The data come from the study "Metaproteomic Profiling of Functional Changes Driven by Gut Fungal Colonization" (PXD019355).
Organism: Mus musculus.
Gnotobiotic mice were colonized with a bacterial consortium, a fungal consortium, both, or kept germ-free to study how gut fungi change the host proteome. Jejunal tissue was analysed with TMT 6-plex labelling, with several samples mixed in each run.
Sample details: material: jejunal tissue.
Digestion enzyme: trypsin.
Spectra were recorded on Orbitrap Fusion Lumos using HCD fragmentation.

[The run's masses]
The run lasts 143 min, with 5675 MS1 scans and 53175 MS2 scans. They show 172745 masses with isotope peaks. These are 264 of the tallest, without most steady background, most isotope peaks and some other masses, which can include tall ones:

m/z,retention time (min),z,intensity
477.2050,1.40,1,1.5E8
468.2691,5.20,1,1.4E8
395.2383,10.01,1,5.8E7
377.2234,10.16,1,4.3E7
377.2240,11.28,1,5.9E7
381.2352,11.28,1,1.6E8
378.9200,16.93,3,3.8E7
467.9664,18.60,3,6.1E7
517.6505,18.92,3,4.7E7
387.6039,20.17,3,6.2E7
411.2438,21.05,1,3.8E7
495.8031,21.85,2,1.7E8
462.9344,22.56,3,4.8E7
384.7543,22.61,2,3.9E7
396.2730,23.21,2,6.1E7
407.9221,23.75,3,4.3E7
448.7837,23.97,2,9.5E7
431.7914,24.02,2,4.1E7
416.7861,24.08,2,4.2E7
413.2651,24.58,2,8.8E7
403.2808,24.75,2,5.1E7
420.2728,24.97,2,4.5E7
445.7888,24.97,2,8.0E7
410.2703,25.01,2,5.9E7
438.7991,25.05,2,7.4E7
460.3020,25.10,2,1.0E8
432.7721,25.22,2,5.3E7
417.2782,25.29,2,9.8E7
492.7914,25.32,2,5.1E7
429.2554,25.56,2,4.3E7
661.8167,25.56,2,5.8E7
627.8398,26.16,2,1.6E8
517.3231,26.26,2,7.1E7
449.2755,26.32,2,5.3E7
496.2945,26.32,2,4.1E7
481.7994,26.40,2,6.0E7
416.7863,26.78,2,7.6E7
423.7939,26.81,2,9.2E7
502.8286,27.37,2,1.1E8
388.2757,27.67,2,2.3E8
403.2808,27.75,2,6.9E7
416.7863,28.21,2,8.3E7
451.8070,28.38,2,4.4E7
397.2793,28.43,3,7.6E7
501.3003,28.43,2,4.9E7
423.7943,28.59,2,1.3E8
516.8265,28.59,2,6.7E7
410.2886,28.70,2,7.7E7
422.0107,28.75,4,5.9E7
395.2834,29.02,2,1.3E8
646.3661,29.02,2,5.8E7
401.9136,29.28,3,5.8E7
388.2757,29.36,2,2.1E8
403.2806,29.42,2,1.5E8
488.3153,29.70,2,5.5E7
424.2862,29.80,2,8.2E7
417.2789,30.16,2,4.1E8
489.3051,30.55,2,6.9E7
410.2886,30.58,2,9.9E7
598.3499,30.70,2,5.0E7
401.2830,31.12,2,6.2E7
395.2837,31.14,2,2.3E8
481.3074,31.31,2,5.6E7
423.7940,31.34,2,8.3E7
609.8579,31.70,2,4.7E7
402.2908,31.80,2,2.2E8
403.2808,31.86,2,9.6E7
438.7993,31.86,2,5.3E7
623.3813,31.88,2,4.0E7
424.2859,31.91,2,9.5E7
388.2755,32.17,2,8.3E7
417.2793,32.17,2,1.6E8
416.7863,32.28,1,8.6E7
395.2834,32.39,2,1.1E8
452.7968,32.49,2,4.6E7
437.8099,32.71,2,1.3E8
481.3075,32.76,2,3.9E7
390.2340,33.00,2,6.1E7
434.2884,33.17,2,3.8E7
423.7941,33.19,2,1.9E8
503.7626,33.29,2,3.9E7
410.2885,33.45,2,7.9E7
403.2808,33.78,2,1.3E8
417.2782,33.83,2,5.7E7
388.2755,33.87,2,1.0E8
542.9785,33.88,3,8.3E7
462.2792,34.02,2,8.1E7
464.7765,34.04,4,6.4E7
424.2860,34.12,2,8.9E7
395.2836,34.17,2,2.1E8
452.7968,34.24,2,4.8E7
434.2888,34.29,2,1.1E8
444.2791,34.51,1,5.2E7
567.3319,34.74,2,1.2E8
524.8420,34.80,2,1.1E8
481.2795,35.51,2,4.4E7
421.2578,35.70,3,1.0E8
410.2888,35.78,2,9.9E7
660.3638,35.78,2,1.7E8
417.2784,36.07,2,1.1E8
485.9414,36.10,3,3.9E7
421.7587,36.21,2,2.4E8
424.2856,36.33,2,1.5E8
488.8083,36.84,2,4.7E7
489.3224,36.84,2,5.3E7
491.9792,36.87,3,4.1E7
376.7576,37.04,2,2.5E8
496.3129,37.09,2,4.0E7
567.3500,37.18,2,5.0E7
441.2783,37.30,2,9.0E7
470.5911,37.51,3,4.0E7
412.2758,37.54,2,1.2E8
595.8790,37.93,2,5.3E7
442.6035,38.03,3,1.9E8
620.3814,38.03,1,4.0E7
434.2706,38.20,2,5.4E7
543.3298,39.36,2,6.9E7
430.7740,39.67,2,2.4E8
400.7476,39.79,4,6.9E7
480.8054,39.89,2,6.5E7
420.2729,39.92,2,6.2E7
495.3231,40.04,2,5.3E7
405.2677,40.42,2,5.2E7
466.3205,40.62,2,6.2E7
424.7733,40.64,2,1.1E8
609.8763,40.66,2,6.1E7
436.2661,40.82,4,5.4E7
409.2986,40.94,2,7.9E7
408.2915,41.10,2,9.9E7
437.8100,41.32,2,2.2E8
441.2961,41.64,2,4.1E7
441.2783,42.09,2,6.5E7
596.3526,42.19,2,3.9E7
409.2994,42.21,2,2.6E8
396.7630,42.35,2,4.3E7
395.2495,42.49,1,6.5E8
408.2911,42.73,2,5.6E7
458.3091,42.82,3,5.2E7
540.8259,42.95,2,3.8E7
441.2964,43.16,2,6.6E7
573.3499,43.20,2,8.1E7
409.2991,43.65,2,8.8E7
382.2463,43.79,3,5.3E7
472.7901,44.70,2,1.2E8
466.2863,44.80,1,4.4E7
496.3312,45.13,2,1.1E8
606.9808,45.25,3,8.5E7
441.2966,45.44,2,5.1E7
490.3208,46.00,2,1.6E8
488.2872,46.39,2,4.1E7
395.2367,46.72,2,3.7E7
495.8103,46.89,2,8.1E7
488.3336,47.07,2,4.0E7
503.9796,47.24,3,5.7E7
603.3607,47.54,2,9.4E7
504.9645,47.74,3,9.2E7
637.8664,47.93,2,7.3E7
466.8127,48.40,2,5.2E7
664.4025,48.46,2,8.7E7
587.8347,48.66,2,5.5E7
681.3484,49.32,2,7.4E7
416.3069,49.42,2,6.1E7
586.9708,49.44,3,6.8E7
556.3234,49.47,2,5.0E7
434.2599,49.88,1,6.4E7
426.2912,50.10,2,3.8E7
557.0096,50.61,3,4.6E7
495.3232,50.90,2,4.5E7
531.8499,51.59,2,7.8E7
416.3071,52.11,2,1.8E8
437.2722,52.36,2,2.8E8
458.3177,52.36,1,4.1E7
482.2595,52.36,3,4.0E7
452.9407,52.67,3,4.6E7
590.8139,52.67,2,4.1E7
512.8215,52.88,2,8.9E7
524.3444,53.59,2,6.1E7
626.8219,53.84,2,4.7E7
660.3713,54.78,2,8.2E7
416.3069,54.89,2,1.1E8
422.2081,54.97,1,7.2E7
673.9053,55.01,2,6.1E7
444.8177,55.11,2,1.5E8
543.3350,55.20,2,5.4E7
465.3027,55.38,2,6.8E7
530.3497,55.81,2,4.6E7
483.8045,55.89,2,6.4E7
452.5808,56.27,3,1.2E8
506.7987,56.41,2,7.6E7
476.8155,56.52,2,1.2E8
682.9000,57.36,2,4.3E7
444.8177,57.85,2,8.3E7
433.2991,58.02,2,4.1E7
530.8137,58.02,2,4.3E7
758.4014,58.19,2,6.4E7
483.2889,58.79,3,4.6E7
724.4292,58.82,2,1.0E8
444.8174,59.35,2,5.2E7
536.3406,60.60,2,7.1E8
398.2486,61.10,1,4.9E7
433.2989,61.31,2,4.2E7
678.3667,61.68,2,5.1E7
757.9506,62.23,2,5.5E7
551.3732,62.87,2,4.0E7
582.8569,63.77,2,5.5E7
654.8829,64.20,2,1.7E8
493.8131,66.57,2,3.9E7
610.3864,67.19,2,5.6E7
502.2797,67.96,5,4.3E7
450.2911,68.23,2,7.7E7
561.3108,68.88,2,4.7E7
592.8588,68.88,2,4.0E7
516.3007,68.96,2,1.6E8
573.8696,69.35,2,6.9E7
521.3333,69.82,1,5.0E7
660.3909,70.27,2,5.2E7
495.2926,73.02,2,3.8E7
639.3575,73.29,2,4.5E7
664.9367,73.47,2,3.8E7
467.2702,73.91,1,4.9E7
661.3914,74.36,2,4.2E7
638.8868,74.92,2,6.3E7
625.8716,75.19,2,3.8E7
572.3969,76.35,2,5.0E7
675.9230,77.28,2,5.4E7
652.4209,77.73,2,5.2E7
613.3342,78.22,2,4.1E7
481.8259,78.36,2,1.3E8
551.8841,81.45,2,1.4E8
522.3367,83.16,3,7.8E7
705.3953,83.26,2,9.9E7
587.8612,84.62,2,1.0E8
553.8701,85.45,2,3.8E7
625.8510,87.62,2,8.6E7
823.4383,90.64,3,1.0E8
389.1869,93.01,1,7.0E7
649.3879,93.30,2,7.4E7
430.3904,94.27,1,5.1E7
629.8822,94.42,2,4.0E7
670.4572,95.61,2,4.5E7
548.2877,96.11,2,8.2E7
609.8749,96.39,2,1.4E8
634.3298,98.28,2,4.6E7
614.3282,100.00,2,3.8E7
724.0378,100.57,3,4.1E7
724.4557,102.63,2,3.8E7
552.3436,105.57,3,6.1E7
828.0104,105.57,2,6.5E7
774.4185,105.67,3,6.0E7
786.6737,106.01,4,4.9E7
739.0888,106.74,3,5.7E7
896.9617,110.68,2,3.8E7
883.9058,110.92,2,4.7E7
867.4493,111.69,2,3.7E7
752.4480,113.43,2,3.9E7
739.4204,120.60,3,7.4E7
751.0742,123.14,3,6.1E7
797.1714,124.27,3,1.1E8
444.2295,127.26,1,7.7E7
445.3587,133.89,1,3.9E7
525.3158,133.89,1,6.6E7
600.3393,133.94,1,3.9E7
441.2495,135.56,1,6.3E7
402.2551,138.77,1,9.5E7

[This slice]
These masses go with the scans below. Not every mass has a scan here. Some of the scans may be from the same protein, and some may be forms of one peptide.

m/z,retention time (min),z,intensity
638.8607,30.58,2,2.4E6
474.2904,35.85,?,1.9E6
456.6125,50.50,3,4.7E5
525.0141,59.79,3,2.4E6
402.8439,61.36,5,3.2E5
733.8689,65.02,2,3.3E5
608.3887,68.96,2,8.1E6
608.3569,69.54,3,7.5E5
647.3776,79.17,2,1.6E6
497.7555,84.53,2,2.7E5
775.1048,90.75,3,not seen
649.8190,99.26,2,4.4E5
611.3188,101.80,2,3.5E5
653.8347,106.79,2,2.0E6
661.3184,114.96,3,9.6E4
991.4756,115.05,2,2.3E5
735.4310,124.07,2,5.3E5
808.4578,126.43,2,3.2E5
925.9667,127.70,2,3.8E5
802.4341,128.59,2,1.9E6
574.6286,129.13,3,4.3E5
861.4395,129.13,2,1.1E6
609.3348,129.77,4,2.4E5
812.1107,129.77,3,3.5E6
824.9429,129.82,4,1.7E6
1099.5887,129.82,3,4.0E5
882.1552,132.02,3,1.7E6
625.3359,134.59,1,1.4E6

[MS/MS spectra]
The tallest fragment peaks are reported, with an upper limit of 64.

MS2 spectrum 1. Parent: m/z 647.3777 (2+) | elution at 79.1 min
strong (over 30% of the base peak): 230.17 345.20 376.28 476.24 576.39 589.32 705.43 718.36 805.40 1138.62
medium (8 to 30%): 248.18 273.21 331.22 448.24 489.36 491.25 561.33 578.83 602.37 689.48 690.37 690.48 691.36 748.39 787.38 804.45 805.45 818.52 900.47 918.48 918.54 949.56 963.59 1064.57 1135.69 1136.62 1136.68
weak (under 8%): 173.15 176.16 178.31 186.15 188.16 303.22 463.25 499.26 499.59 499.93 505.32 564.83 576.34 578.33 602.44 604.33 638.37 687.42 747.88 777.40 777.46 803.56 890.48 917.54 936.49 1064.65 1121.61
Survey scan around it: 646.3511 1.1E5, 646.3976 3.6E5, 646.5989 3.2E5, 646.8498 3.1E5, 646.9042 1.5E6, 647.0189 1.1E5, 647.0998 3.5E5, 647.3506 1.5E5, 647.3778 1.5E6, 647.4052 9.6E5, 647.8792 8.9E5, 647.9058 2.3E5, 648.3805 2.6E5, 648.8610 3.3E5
Potential peptides: {"(tmt)-DMLESIK(tmt)": "99%"}
Ions assigned:
mz,ion
230.17,cleaved tag
345.20,b1
376.28,y1
448.24,a2
476.24,b2
489.36,y2
561.33,a3
576.39,y3
589.32,b3
638.37,parent-H2O++
687.42,y4-H2O
690.37,a4
705.43,y4
718.36,b4
777.40,a5
787.38,b5-H2O
805.40,b5
818.52,y5
890.48,a6
900.47,b6-H2O
918.48,b6
949.56,y6

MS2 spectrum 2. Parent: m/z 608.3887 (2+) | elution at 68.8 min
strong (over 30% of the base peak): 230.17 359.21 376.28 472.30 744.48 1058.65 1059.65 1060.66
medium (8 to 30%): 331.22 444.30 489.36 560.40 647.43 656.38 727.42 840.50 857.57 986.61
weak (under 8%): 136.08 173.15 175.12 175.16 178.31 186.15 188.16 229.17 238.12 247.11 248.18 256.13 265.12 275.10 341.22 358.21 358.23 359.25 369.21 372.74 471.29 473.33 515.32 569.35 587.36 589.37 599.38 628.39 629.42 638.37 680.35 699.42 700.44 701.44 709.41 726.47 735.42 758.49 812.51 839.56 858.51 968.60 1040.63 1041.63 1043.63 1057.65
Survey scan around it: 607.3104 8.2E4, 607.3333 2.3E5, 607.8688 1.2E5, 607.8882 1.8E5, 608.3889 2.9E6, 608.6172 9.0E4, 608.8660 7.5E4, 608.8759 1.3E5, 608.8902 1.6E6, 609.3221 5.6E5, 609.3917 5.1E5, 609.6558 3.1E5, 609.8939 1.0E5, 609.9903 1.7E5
Potential peptides: {"(tmt)-ELPSALK(tmt)": "98%"}
Ions assigned:
mz,ion
230.17,cleaved tag
238.12,int(PSA-H2O)
256.13,int(PSA)
331.22,a1
359.21,b1
359.25,y1-NH3
369.21,int(LPSA)
372.74,y5++
376.28,y1
444.30,a2
472.30,b2
489.36,y2
560.40,y3
569.35,b3
599.38,parent-H2O++
628.39,a4
629.42,y4-H2O
638.37,b4-H2O
647.43,y4
656.38,b4
699.42,a5
709.41,b5-H2O
726.47,y5-H2O
727.42,b5
744.48,y5
812.51,a6
839.56,y6-H2O
840.50,b6
857.57,y6

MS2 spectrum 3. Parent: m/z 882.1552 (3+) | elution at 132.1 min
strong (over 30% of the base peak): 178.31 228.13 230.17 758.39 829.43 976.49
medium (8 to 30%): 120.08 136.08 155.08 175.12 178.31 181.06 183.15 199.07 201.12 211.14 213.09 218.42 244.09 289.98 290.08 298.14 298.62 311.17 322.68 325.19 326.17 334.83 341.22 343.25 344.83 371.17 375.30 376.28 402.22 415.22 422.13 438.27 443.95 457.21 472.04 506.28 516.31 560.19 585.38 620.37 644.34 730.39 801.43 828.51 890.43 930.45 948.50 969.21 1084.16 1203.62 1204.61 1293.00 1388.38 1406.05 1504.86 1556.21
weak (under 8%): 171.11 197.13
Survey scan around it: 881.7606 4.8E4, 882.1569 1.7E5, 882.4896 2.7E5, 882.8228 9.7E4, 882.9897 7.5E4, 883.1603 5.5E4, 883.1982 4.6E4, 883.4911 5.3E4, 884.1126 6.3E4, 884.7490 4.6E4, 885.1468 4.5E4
Potential peptides: {"(tmt)-GDLENAFLNLVQC(cam)IQNK(tmt)PL": "90%"}
Ions assigned:
mz,ion
120.08,Imm-F
211.14,y2-H2O
230.17,cleaved tag
341.22,int(LNL)
402.22,b2
644.34,b4
730.39,a5
758.39,b5
801.43,a6
828.51,y5
829.43,b6
948.50,a7
976.49,b7
1203.62,b9

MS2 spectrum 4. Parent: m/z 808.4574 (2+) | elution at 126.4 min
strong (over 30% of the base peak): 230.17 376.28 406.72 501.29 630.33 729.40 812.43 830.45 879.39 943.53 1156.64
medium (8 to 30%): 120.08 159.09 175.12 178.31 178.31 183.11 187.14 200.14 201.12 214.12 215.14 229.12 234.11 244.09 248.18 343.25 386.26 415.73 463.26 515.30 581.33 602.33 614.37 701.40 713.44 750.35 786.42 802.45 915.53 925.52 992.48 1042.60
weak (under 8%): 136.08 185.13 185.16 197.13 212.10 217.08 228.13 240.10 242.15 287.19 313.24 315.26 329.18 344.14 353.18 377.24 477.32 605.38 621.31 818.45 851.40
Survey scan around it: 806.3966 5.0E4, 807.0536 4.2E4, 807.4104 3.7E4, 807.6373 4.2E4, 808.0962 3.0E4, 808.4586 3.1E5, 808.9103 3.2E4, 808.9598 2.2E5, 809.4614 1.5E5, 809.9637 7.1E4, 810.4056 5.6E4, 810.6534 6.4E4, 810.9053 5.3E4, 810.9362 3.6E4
Potential peptides: {"(tmt)-GVDEVTIVNILTN": "99%"}
Ions assigned:
mz,ion
183.11,int(VT-H2O)
187.14,int(TI-CO)
197.13,int(TI-H2O)
200.14,int(NI-CO)
201.12,int(VT)
214.12,int(VN)
215.14,int(TI)
217.08,y2-NH3
228.13,int(NI)
229.12,int(EV)
230.17,cleaved tag
234.11,y2
287.19,b1
329.18,y3-H2O
344.14,int(VDE)
386.26,b2
501.29,b3
602.33,a4
630.33,b4
701.40,a5
729.40,b5
802.45,a6
812.43,b6-H2O
830.45,b6
915.53,a7
925.52,b7-H2O
943.53,b7
1042.60,b8
1156.64,b9

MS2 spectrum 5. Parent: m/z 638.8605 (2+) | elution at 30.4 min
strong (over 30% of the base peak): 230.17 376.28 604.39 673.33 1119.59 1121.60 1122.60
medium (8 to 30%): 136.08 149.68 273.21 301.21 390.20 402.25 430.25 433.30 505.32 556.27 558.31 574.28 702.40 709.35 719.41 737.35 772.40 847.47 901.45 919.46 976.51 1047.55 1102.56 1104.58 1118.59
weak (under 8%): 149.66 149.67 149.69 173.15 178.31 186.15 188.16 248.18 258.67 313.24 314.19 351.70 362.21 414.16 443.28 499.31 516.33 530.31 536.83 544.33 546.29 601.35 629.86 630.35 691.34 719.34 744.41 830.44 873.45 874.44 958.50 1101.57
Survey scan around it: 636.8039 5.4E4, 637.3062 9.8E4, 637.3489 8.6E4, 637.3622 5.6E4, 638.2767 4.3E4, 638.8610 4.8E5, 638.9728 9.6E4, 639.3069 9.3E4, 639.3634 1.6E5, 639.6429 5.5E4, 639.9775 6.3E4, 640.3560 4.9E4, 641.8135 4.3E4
Potential peptides: {"(tmt)-AEQDVEK(tmt)": "99%"}
Ions assigned:
mz,ion
230.17,cleaved tag
273.21,a1
301.21,b1
376.28,y1
402.25,a2
430.25,b2
505.32,y2
530.31,a3
558.31,b3
604.39,y3
629.86,parent-H2O++
630.35,parent-NH3++
673.33,b4
719.41,y4
744.41,a5
772.40,b5
830.44,y5-NH3
847.47,y5
873.45,a6
901.45,b6
958.50,y6-H2O
976.51,y6

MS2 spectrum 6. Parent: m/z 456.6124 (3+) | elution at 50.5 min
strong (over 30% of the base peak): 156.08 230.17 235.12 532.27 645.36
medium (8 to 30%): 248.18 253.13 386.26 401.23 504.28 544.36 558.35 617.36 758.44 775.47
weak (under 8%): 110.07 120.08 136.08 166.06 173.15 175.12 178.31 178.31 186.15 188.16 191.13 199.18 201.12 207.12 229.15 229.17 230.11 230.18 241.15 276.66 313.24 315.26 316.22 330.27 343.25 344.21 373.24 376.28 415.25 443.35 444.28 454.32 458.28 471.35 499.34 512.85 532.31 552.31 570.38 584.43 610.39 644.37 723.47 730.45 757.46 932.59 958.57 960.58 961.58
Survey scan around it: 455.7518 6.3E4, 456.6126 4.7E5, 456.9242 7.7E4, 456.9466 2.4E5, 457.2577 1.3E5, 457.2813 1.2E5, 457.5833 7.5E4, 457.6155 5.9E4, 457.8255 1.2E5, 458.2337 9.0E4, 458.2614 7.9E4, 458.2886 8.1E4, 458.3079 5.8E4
Potential peptides: {"(tmt)-NGMILK(tmt)PH": "99%"}
Ions assigned:
mz,ion
110.07,Imm-H
156.08,y1
230.17,cleaved tag
235.12,y2-H2O
253.13,y2
316.22,a1
344.21,b1
373.24,a2
401.23,b2
443.35,int(LK(tmt)-CO)
471.35,int(LK(tmt))
504.28,a3
532.27,b3
558.35,b6++
584.43,int(ILK(tmt))
610.39,y3
617.36,a4
645.36,b4
723.47,y4
730.45,a5
758.44,b5

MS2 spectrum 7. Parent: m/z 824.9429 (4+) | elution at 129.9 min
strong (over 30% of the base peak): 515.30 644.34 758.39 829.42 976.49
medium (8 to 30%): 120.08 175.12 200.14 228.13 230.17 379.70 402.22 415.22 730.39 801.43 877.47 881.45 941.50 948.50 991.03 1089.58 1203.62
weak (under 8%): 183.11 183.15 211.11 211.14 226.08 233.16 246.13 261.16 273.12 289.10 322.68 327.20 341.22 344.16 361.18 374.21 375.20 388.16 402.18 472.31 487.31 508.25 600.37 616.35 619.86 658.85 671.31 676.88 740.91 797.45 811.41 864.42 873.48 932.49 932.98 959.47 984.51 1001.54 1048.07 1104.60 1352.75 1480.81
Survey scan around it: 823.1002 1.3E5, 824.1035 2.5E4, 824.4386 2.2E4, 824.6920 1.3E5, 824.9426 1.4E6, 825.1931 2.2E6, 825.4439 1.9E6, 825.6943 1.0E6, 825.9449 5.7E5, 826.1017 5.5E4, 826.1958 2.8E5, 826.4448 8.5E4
Relative to scan 3, the neutral mass is about 652.30 Da heavier. Recurring here: that scan's b2, b4, b5, b6, b7 and b9. Moved by the same mass: scan 3's y5 to 1480.81 (y10 here).
Potential peptides: {"(tmt)-GDLENAFLNLVQC(cam)IQNK(tmt)PLYFADR": "99%"}
Ions assigned:
mz,ion
120.08,Imm-F
175.12,y1
183.15,int(PL-CO)
200.14,int(LN-CO)
211.14,int(PL)
228.13,int(LN)
230.17,cleaved tag
233.16,int(FL-CO)
261.16,int(FL)
273.12,y2-NH3
289.10,int(QC(cam))
327.20,int(NLV)
341.22,int(LNL)
344.16,y3-NH3
361.18,y3
374.21,int(PLY)
375.20,int(FLN)
388.16,int(VQC(cam))
402.18,int(QC(cam)I)
402.22,b2
472.31,int(NK(tmt))
487.31,a3
508.25,y4
515.30,b3
600.37,int(QNK(tmt))
616.35,a4
619.86,y8++
644.34,b4
671.31,y5
676.88,y9++
730.39,a5
740.91,y10++
758.39,b5
797.45,y11++
801.43,a6
811.41,b6-H2O
829.42,b6
864.42,y7-NH3
877.47,y12++
881.45,y7
932.49,y13-H2O++
932.98,y13-NH3++
941.50,y13++
948.50,a7
959.47,b7-NH3
976.49,b7
991.03,y14++
1089.58,b8
1104.60,y16++
1203.62,b9
1352.75,y9
1480.81,y10

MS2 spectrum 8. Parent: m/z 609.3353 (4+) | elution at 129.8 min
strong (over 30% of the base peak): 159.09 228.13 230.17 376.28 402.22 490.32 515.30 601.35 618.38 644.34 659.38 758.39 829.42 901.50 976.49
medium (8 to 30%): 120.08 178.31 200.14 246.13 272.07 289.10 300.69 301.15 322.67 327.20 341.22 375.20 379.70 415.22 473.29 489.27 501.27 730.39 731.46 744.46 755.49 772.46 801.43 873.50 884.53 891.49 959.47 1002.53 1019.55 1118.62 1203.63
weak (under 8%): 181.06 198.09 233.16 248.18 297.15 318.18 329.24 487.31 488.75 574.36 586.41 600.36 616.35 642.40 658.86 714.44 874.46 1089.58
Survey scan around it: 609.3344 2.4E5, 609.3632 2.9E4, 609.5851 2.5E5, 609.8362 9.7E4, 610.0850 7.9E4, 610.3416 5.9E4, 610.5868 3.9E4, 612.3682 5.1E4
Against scan 3, the neutral mass is about 210.13 Da lighter. Recurring here: that scan's b2, b4, b5, b6, b7 and b9. Moved by the same mass: scan 3's y5 to 618.38 (y3 here).
Potential peptides: {"(tmt)-GDLENAFLNLVQC(cam)IQNK(tmt)": "99%"}
Ions assigned:
mz,ion
120.08,Imm-F
200.14,int(LN-CO)
228.13,int(LN)
230.17,cleaved tag
289.10,int(QC(cam))
327.20,int(NLV)
341.22,int(LNL)
375.20,int(FLN)
376.28,y1
402.22,b2
473.29,y2-NH3
487.31,a3
490.32,y2
515.30,b3
600.36,y3-H2O
601.35,y3-NH3
616.35,y8++
618.38,y3
644.34,b4
714.44,y4-NH3
730.39,a5
731.46,y4
758.39,b5
801.43,a6
829.42,b6
874.46,y5-NH3
891.49,y5
959.47,b7-NH3
976.49,b7
1002.53,y6-NH3
1019.55,y6
1089.58,b8
1118.62,y7
1203.63,b9

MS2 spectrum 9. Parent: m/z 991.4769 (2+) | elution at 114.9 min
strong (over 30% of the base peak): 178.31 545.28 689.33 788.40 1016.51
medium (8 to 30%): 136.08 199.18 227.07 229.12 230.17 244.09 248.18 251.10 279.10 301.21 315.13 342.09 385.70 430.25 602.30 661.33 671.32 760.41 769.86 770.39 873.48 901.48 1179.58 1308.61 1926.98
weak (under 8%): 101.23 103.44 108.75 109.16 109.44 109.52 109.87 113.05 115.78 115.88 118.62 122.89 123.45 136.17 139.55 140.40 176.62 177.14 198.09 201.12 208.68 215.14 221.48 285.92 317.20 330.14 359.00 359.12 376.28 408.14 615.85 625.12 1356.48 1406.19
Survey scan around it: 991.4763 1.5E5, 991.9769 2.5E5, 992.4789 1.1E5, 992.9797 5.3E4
Potential peptides: {"(tmt)-AEDGSVIDYELIDQDA": "99%"}
Ions assigned:
mz,ion
136.08,Imm-Y
201.12,int(ID-CO)
229.12,int(ID)
230.17,cleaved tag
244.09,int(DQ)
251.10,int(DY-CO)
279.10,int(DY)
301.21,b1
315.13,y3-H2O
359.12,int(DQD)
408.14,int(DYE)
430.25,b2
545.28,b3
602.30,b4
661.33,a5
671.32,b5-H2O
689.33,b5
760.41,a6
770.39,b6-H2O
788.40,b6
873.48,a7
901.48,b7
1016.51,b8
1179.58,b9
1308.61,b10

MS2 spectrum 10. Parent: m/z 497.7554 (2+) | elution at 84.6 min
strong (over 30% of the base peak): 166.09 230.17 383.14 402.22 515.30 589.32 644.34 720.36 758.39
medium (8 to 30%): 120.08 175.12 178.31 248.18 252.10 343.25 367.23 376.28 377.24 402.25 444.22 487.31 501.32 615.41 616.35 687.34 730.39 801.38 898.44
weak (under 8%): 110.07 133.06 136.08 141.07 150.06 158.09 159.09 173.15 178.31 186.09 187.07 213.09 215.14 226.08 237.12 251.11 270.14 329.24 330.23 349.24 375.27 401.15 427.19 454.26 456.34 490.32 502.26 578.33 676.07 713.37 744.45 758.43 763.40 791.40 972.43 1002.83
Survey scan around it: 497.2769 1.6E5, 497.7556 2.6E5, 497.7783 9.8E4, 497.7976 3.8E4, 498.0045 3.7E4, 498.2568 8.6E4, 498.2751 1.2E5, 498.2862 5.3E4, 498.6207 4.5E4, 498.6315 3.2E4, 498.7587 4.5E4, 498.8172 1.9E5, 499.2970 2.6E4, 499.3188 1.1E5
Against scan 8, the neutral mass is about 1439.82 Da lighter. Recurring here: scan 8's b2, b3, b4 and b5.
Potential peptides: {"(tmt)-GDLENAF": "90%"}
Ions assigned:
mz,ion
120.08,Imm-F
166.09,y1
230.17,cleaved tag
237.12,y2
402.22,b2
487.31,a3
515.30,b3
616.35,a4
644.34,b4
730.39,a5
758.39,b5

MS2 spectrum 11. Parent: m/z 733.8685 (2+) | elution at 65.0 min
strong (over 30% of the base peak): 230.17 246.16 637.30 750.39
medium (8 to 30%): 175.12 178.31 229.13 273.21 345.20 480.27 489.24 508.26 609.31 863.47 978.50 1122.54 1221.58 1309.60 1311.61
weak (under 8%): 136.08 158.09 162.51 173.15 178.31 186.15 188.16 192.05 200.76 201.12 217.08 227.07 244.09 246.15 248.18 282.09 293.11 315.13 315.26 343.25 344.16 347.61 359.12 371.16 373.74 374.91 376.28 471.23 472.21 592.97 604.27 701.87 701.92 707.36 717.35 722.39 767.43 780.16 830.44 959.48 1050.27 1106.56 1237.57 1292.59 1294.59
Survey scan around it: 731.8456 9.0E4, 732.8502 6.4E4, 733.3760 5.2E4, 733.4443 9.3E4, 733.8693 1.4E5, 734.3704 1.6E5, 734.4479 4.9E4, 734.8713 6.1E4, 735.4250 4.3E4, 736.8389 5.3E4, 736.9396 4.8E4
Potential peptides: {"(tmt)-DYELIDQDAR": "99%"}
Ions assigned:
mz,ion
136.08,Imm-Y
158.09,y1-NH3
175.12,y1
229.13,y2-NH3
230.17,cleaved tag
244.09,int(DQ)
246.16,y2
293.11,int(YE)
315.13,int(QDA)
344.16,y3-NH3
345.20,b1
359.12,int(DQD)
471.23,y4-H2O
472.21,y4-NH3
480.27,a2
489.24,y4
508.26,b2
604.27,y5
609.31,a3
637.30,b3
717.35,y6
722.39,a4
750.39,b4
830.44,y7
863.47,b5
959.48,y8
978.50,b6
1106.56,b7
1122.54,y9
1221.58,b8

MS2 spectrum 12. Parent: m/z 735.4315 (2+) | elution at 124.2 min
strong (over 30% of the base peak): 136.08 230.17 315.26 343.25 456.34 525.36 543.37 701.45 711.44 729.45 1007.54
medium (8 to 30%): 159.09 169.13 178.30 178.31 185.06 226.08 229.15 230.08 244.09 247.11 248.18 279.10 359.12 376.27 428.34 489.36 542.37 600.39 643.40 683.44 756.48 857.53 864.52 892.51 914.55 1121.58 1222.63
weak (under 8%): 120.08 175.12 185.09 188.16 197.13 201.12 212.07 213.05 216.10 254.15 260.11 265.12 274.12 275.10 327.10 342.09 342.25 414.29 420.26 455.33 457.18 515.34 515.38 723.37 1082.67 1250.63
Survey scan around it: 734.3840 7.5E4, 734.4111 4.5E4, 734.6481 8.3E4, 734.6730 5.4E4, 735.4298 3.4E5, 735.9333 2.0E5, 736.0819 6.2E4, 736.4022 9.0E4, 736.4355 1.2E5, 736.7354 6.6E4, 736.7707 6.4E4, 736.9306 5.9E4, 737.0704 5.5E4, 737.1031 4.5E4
Potential peptides: {"(tmt)-LATQLTGPVMPI": "99%"}
Ions assigned:
mz,ion
229.15,y2
230.17,cleaved tag
315.26,a1
343.25,b1
414.29,b2
515.34,b3
643.40,b4
756.48,b5
857.53,b6
914.55,b7

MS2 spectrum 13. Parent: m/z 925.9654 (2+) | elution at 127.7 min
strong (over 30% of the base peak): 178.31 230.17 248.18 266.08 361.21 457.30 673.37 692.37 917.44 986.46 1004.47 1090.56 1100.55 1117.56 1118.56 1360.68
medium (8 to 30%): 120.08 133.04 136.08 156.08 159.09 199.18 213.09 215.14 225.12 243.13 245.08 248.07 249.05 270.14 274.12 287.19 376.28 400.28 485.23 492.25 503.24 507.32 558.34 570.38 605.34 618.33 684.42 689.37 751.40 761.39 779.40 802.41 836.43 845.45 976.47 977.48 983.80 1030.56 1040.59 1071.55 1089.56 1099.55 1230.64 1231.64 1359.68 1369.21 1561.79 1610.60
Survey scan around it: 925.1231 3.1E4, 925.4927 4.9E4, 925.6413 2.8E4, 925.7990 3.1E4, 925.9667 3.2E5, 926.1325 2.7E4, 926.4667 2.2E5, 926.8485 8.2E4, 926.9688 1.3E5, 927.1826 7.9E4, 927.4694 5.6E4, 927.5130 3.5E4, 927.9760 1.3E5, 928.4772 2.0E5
Potential peptides: {"(tmt)-GLGTDEDSLIEIIC(cam)S": "99%"}
Ions assigned:
mz,ion
133.04,Imm-C(cam)
230.17,cleaved tag
248.07,y2-H2O
266.08,y2
287.19,b1
400.28,b2
457.30,b3
492.25,y4
558.34,b4
673.37,b5
802.41,b6
917.44,b7
976.47,a8
986.46,b8-H2O
1004.47,b8
1089.56,a9
1090.56,a9 iso1
1099.55,b9-H2O
1117.56,b9
1230.64,b10
1231.64,b10 iso1
1359.68,b11

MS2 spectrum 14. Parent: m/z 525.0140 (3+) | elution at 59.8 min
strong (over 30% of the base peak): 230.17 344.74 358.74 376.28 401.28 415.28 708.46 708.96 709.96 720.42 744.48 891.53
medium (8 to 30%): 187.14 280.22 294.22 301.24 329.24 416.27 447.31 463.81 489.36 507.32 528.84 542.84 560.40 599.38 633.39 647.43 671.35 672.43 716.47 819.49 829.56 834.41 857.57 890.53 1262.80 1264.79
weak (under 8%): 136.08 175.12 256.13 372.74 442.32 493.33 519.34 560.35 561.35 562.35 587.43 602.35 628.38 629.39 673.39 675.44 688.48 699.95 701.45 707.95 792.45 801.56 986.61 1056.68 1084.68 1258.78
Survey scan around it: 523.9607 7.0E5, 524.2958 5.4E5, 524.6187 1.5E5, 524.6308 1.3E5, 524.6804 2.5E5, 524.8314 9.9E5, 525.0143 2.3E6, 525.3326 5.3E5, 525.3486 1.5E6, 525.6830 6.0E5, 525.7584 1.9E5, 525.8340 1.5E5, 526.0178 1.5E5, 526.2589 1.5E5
Relative to scan 2, this peptide measures about 357.26 Da heavier. Shared peaks include scan 2's y1, y2, y3, y4, y5, y5++ and y6. Moved by the same mass: that scan's b1 to 716.47 (b2 here), b2 to 829.56 (b3 here), b5 to 1084.68 (b6 here).
Potential peptides: {"(tmt)-K(tmt)ELPSALK(tmt)": "99%"}
Ions assigned:
mz,ion
230.17,cleaved tag
256.13,int(PSA)
294.22,b1++
358.74,b2++
372.74,y5++
376.28,y1
415.28,b3++
463.81,b4++
489.36,y2
507.32,b5++
542.84,b6++
560.40,y3
587.43,b1
599.38,b7++
647.43,y4
688.48,a2
716.47,b2
744.48,y5
801.56,a3
829.56,b3
857.57,y6
986.61,y7
1056.68,a6
1084.68,b6

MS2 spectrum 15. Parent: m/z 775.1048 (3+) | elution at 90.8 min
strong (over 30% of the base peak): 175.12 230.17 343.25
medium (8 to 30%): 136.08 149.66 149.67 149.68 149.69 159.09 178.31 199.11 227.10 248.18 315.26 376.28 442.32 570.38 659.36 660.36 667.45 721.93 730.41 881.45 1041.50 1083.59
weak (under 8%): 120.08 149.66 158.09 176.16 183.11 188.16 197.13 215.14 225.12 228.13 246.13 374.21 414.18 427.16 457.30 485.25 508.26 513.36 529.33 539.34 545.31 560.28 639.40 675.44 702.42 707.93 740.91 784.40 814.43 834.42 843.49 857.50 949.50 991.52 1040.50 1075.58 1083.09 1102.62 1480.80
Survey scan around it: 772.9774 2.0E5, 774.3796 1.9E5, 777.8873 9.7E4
Against scan 7, the neutral mass is about 973.45 Da lighter. Recurring here: scan 7's y1, y4, y7, y10 and y10++.
Potential peptides: {"(tmt)-LVQC(cam)IQNK(tmt)PLYFADR": "99%"}
Ions assigned:
mz,ion
120.08,Imm-F
136.08,Imm-Y
158.09,y1-NH3
175.12,y1
230.17,cleaved tag
315.26,a1
343.25,b1
374.21,int(PLY)
442.32,b2
508.26,y4
570.38,b3
702.42,a4
721.93,b8++
730.41,b4
740.91,y10++
784.40,y6
843.49,b5
881.45,y7
1480.80,y10

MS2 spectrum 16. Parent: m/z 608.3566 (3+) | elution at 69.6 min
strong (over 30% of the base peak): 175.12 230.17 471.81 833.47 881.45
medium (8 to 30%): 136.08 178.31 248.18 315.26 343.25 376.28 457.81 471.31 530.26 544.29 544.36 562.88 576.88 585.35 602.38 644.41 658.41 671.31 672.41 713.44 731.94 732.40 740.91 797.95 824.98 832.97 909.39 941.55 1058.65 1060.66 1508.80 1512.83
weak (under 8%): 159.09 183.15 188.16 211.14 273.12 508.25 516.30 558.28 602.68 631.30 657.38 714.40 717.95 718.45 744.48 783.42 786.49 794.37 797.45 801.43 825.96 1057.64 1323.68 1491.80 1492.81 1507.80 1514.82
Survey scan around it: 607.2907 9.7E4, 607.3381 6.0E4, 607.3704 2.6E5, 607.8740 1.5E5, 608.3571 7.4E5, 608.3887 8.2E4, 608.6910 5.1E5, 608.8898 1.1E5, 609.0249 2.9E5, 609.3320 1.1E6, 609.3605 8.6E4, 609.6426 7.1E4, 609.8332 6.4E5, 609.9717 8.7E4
Against scan 15, this peptide measures about 500.24 Da lighter. Shared peaks include that scan's b1, y1, y4, y7 and y10++. Shifted by that mass, divided by the ion's charge: that scan's b8++ to 471.81 (b4++ here).
Potential peptides: {"(tmt)-IQNK(tmt)PLYFADR": "99%"}
Ions assigned:
mz,ion
136.08,Imm-Y
175.12,y1
230.17,cleaved tag
273.12,y2-NH3
315.26,a1
343.25,b1
471.31,b2
471.81,b4++
508.25,y4
576.88,b6++
585.35,b3
602.68,parent-NH3+++
658.41,b7++
671.31,y5
731.94,b8++
732.40,y10-NH3++
740.91,y10++
824.98,b10++
881.45,y7

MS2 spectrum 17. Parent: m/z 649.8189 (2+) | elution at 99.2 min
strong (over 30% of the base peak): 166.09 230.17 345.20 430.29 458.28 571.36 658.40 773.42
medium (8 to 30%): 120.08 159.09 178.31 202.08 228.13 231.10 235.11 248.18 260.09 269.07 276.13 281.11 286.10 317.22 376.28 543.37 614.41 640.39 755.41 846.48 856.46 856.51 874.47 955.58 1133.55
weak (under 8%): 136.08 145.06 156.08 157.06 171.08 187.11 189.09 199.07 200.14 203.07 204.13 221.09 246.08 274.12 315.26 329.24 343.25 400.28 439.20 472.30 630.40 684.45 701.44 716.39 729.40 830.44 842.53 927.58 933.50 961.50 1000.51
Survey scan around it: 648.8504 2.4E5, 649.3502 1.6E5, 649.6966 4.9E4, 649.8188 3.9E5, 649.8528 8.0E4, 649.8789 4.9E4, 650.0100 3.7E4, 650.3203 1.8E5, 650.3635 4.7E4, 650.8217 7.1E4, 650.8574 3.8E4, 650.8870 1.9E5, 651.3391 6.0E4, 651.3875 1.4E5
Potential peptides: {"(tmt)-DIISDTSGDF": "99%"}
Ions assigned:
mz,ion
120.08,Imm-F
145.06,int(SG)
166.09,y1
171.08,int(TS-H2O)
189.09,int(TS)
203.07,int(SD)
230.17,cleaved tag
260.09,int(SGD)
281.11,y2
345.20,b1
430.29,a2
458.28,b2
543.37,a3
571.36,b3
630.40,a4
640.39,b4-H2O
658.40,b4
755.41,b5-H2O
773.42,b5
846.48,a6
856.46,b6-H2O
874.47,b6
933.50,a7
961.50,b7
1000.51,b8-H2O
1133.55,b9

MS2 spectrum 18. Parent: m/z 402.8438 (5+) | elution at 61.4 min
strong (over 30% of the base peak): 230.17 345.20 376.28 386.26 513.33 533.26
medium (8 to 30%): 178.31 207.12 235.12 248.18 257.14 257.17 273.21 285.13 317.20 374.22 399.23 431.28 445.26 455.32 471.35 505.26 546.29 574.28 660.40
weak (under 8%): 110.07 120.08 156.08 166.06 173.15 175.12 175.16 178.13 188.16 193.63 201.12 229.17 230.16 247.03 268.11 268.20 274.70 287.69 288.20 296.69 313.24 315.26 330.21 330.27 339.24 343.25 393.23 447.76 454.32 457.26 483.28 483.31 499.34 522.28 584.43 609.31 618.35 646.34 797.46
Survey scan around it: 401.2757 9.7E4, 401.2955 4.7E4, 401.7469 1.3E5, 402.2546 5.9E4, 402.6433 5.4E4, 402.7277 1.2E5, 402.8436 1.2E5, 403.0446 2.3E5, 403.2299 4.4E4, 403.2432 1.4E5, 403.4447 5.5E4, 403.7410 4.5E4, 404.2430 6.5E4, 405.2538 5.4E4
Potential peptides: {"(tmt)-N(deam)GMILK(tmt)PHFHK(tmt)": "99%"}
Ions assigned:
mz,ion
110.07,Imm-H
120.08,Imm-F
230.17,cleaved tag
257.17,y2++
317.20,a1
345.20,b1
374.22,a2
376.28,y1
399.23,y4++
447.76,y5++
505.26,a3
513.33,y2
533.26,b3
584.43,int(ILK(tmt))
618.35,a4
646.34,b4
660.40,y3
797.46,y4

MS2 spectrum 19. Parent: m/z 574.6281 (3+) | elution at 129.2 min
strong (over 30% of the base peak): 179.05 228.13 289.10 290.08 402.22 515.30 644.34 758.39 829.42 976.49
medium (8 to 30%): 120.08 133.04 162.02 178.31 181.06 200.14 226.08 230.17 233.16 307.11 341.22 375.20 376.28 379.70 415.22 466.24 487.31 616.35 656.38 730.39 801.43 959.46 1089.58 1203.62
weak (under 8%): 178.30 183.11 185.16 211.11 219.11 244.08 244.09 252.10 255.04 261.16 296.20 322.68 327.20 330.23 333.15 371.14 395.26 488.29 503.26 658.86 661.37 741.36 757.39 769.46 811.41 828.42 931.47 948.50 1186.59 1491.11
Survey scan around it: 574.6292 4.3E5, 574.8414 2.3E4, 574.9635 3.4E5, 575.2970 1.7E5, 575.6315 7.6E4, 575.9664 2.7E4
Against scan 8, the neutral mass is about 712.45 Da lighter. The peaks in common include scan 8's b2, b3, b4, b5, b6, b7, b8 and b9. Shifted by that mass: that scan's y6 to 307.11 (y2 here).
Potential peptides: {"(tmt)-GDLENAFLNLVQC(cam)": "99%"}
Ions assigned:
mz,ion
120.08,Imm-F
133.04,Imm-C(cam)
179.05,y1
200.14,int(LN-CO)
219.11,int(AF)
226.08,int(EN-H2O)
228.13,int(LN)
230.17,cleaved tag
233.16,int(FL-CO)
244.09,int(EN)
261.16,int(FL)
289.10,y2-H2O
290.08,y2-NH3
307.11,y2
327.20,int(NLV)
333.15,int(NAF)
341.22,int(LNL)
375.20,int(FLN)
402.22,b2
487.31,a3
488.29,int(FLNL)
515.30,b3
616.35,a4
644.34,b4
730.39,a5
741.36,b5-NH3
758.39,b5
801.43,a6
811.41,b6-H2O
829.42,b6
948.50,a7
959.46,b7-NH3
976.49,b7
1089.58,b8
1186.59,b9-NH3
1203.62,b9

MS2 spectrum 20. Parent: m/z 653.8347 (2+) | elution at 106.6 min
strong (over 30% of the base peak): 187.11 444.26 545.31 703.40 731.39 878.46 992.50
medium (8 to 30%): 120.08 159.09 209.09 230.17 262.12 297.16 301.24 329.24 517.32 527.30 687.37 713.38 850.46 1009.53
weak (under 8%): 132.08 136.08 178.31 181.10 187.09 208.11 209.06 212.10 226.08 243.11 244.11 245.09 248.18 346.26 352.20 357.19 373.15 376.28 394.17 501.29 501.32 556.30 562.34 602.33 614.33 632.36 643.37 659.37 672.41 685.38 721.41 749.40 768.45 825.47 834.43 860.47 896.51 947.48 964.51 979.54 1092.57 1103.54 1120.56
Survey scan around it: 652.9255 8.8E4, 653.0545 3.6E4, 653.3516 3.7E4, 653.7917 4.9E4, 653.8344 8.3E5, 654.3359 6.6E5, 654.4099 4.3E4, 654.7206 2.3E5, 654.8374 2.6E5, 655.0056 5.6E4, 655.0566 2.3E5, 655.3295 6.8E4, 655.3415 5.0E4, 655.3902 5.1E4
Potential peptides: {"(tmt)-VDTWFNQPA": "99%"}
Ions assigned:
mz,ion
120.08,Imm-F
159.09,Imm-W
187.11,y2
230.17,cleaved tag
243.11,int(NQ)
262.12,int(FN)
297.16,y3-H2O
301.24,a1
329.24,b1
444.26,b2
517.32,a3
527.30,b3-H2O
545.31,b3
703.40,a4
713.38,b4-H2O
731.39,b4
850.46,a5
878.46,b5
964.51,a6
992.50,b6
1092.57,a7
1103.54,b7-NH3
1120.56,b7

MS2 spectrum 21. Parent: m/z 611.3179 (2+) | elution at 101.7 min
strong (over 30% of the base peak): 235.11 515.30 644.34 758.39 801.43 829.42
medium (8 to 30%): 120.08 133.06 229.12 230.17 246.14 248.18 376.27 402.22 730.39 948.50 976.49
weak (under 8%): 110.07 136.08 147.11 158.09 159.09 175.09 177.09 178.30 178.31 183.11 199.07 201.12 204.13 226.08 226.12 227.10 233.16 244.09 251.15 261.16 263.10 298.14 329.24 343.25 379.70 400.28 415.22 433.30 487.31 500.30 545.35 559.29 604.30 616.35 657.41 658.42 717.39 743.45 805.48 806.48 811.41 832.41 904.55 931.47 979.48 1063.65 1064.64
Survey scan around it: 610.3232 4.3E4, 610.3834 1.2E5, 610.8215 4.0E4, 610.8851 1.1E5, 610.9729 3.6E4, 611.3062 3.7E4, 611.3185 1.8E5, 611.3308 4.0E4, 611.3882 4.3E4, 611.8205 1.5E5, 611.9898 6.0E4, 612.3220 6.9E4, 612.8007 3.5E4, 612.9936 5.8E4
Relative to scan 10, this peptide measures about 227.12 Da heavier. Recurring here: scan 10's b2, b3, b4 and b5.
Potential peptides: {"(tmt)-GDLENAFLN": "99%"}
Ions assigned:
mz,ion
120.08,Imm-F
133.06,y1
226.08,int(EN-H2O)
229.12,y2-NH3
230.17,cleaved tag
233.16,int(FL-CO)
244.09,int(EN)
246.14,y2
261.16,int(FL)
402.22,b2
487.31,a3
515.30,b3
616.35,a4
644.34,b4
730.39,a5
758.39,b5
801.43,a6
811.41,b6-H2O
829.42,b6
948.50,a7
976.49,b7

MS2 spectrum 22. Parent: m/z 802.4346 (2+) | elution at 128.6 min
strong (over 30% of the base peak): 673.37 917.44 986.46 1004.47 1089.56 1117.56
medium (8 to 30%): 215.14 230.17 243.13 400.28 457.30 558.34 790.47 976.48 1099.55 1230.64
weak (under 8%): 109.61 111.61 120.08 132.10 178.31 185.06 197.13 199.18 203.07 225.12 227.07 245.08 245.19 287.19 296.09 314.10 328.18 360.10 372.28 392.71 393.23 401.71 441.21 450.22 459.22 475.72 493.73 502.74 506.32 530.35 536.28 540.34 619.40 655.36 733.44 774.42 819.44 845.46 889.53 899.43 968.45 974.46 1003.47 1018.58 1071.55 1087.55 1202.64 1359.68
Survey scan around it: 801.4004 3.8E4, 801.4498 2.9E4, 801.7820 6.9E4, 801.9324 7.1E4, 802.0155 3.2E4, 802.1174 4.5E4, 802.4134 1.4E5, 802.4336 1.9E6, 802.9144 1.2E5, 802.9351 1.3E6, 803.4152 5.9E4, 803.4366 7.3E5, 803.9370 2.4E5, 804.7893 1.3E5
Compared with scan 13, this peptide measures about 247.06 Da lighter. Shared peaks include that scan's b3, b4, b5, b7, b8, b9, b10 and b11. Moved by the same mass: scan 13's y4 to 245.19 (y2 here).
Potential peptides: {"(tmt)-GLGTDEDSLIEII": "99%"}
Ions assigned:
mz,ion
132.10,y1
185.06,int(DS-H2O)
203.07,int(DS)
215.14,int(IE-CO)
225.12,int(IE-H2O)
227.07,int(DE-H2O)
230.17,cleaved tag
243.13,int(IE)
245.08,int(DE)
245.19,y2
287.19,b1
360.10,int(DED)
372.28,a2
400.28,b2
457.30,b3
530.35,a4
540.34,b4-H2O
558.34,b4
655.36,b5-H2O
673.37,b5
899.43,b7-H2O
917.44,b7
976.48,a8
986.46,b8-H2O
1004.47,b8
1089.56,a9
1099.55,b9-H2O
1117.56,b9
1202.64,a10
1230.64,b10
1359.68,b11

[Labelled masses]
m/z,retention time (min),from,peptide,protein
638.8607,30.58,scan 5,(tmt)-AEQDVEK(tmt),Rpl13
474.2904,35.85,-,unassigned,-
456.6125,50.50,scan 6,(tmt)-NGMILK(tmt)PH,Rpl13
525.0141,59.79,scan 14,(tmt)-K(tmt)ELPSALK(tmt),Anxa2
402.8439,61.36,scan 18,(tmt)-N(deam)GMILK(tmt)PHFHK(tmt),Rpl13
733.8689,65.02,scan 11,(tmt)-DYELIDQDAR,Anxa2
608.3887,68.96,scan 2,(tmt)-ELPSALK(tmt),Anxa2 (or a close relative)
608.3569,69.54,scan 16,(tmt)-IQNK(tmt)PLYFADR,Anxa2
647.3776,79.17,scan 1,(tmt)-DMLESIK(tmt),Anxa2
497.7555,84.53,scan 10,(tmt)-GDLENAF,Anxa2
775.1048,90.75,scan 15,(tmt)-LVQC(cam)IQNK(tmt)PLYFADR,Anxa2
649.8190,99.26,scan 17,(tmt)-DIISDTSGDF,Anxa2
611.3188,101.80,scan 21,(tmt)-GDLENAFLN,Anxa2
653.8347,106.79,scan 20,(tmt)-VDTWFNQPA,Rpl13
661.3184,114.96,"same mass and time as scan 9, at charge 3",(tmt)-AEDGSVIDYELIDQDA,Anxa2
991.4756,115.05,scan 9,(tmt)-AEDGSVIDYELIDQDA,Anxa2
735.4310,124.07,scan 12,(tmt)-LATQLTGPVMPI,Rpl13
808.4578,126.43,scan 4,(tmt)-GVDEVTIVNILTN,Anxa2
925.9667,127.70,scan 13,(tmt)-GLGTDEDSLIEIIC(cam)S,Anxa2
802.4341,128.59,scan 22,(tmt)-GLGTDEDSLIEII,Anxa2
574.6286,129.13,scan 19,(tmt)-GDLENAFLNLVQC(cam),Anxa2
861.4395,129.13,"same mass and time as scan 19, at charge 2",(tmt)-GDLENAFLNLVQC(cam),Anxa2
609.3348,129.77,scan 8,(tmt)-GDLENAFLNLVQC(cam)IQNK(tmt),Anxa2
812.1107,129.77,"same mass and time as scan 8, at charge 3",(tmt)-GDLENAFLNLVQC(cam)IQNK(tmt),Anxa2
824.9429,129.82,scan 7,(tmt)-GDLENAFLNLVQC(cam)IQNK(tmt)PLYFADR,Anxa2
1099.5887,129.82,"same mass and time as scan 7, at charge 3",(tmt)-GDLENAFLNLVQC(cam)IQNK(tmt)PLYFADR,Anxa2
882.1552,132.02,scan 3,(tmt)-GDLENAFLNLVQC(cam)IQNK(tmt)PL,Anxa2
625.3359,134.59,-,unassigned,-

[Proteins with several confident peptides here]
- Scans 1, 2, 3, 4, 7, 8, 9, 10, 11, 13, 14, 15, 16, 17, 19, 21 and 22: 17 peptides of Annexin A2 (Anxa2, P07356). These scans cover residues 50-62, 81-88, 120-134, 158-167, 180-196, 239-245 and 250-273 of its 339 residues. 1 of the peptides could also come from a close relative.
- Scans 5, 6, 12, 18 and 20: 5 peptides of Large ribosomal subunit protein eL13 (Rpl13, P47963). These scans cover residues 6-16, 22-30, 146-157 and 203-209 of its 211 residues.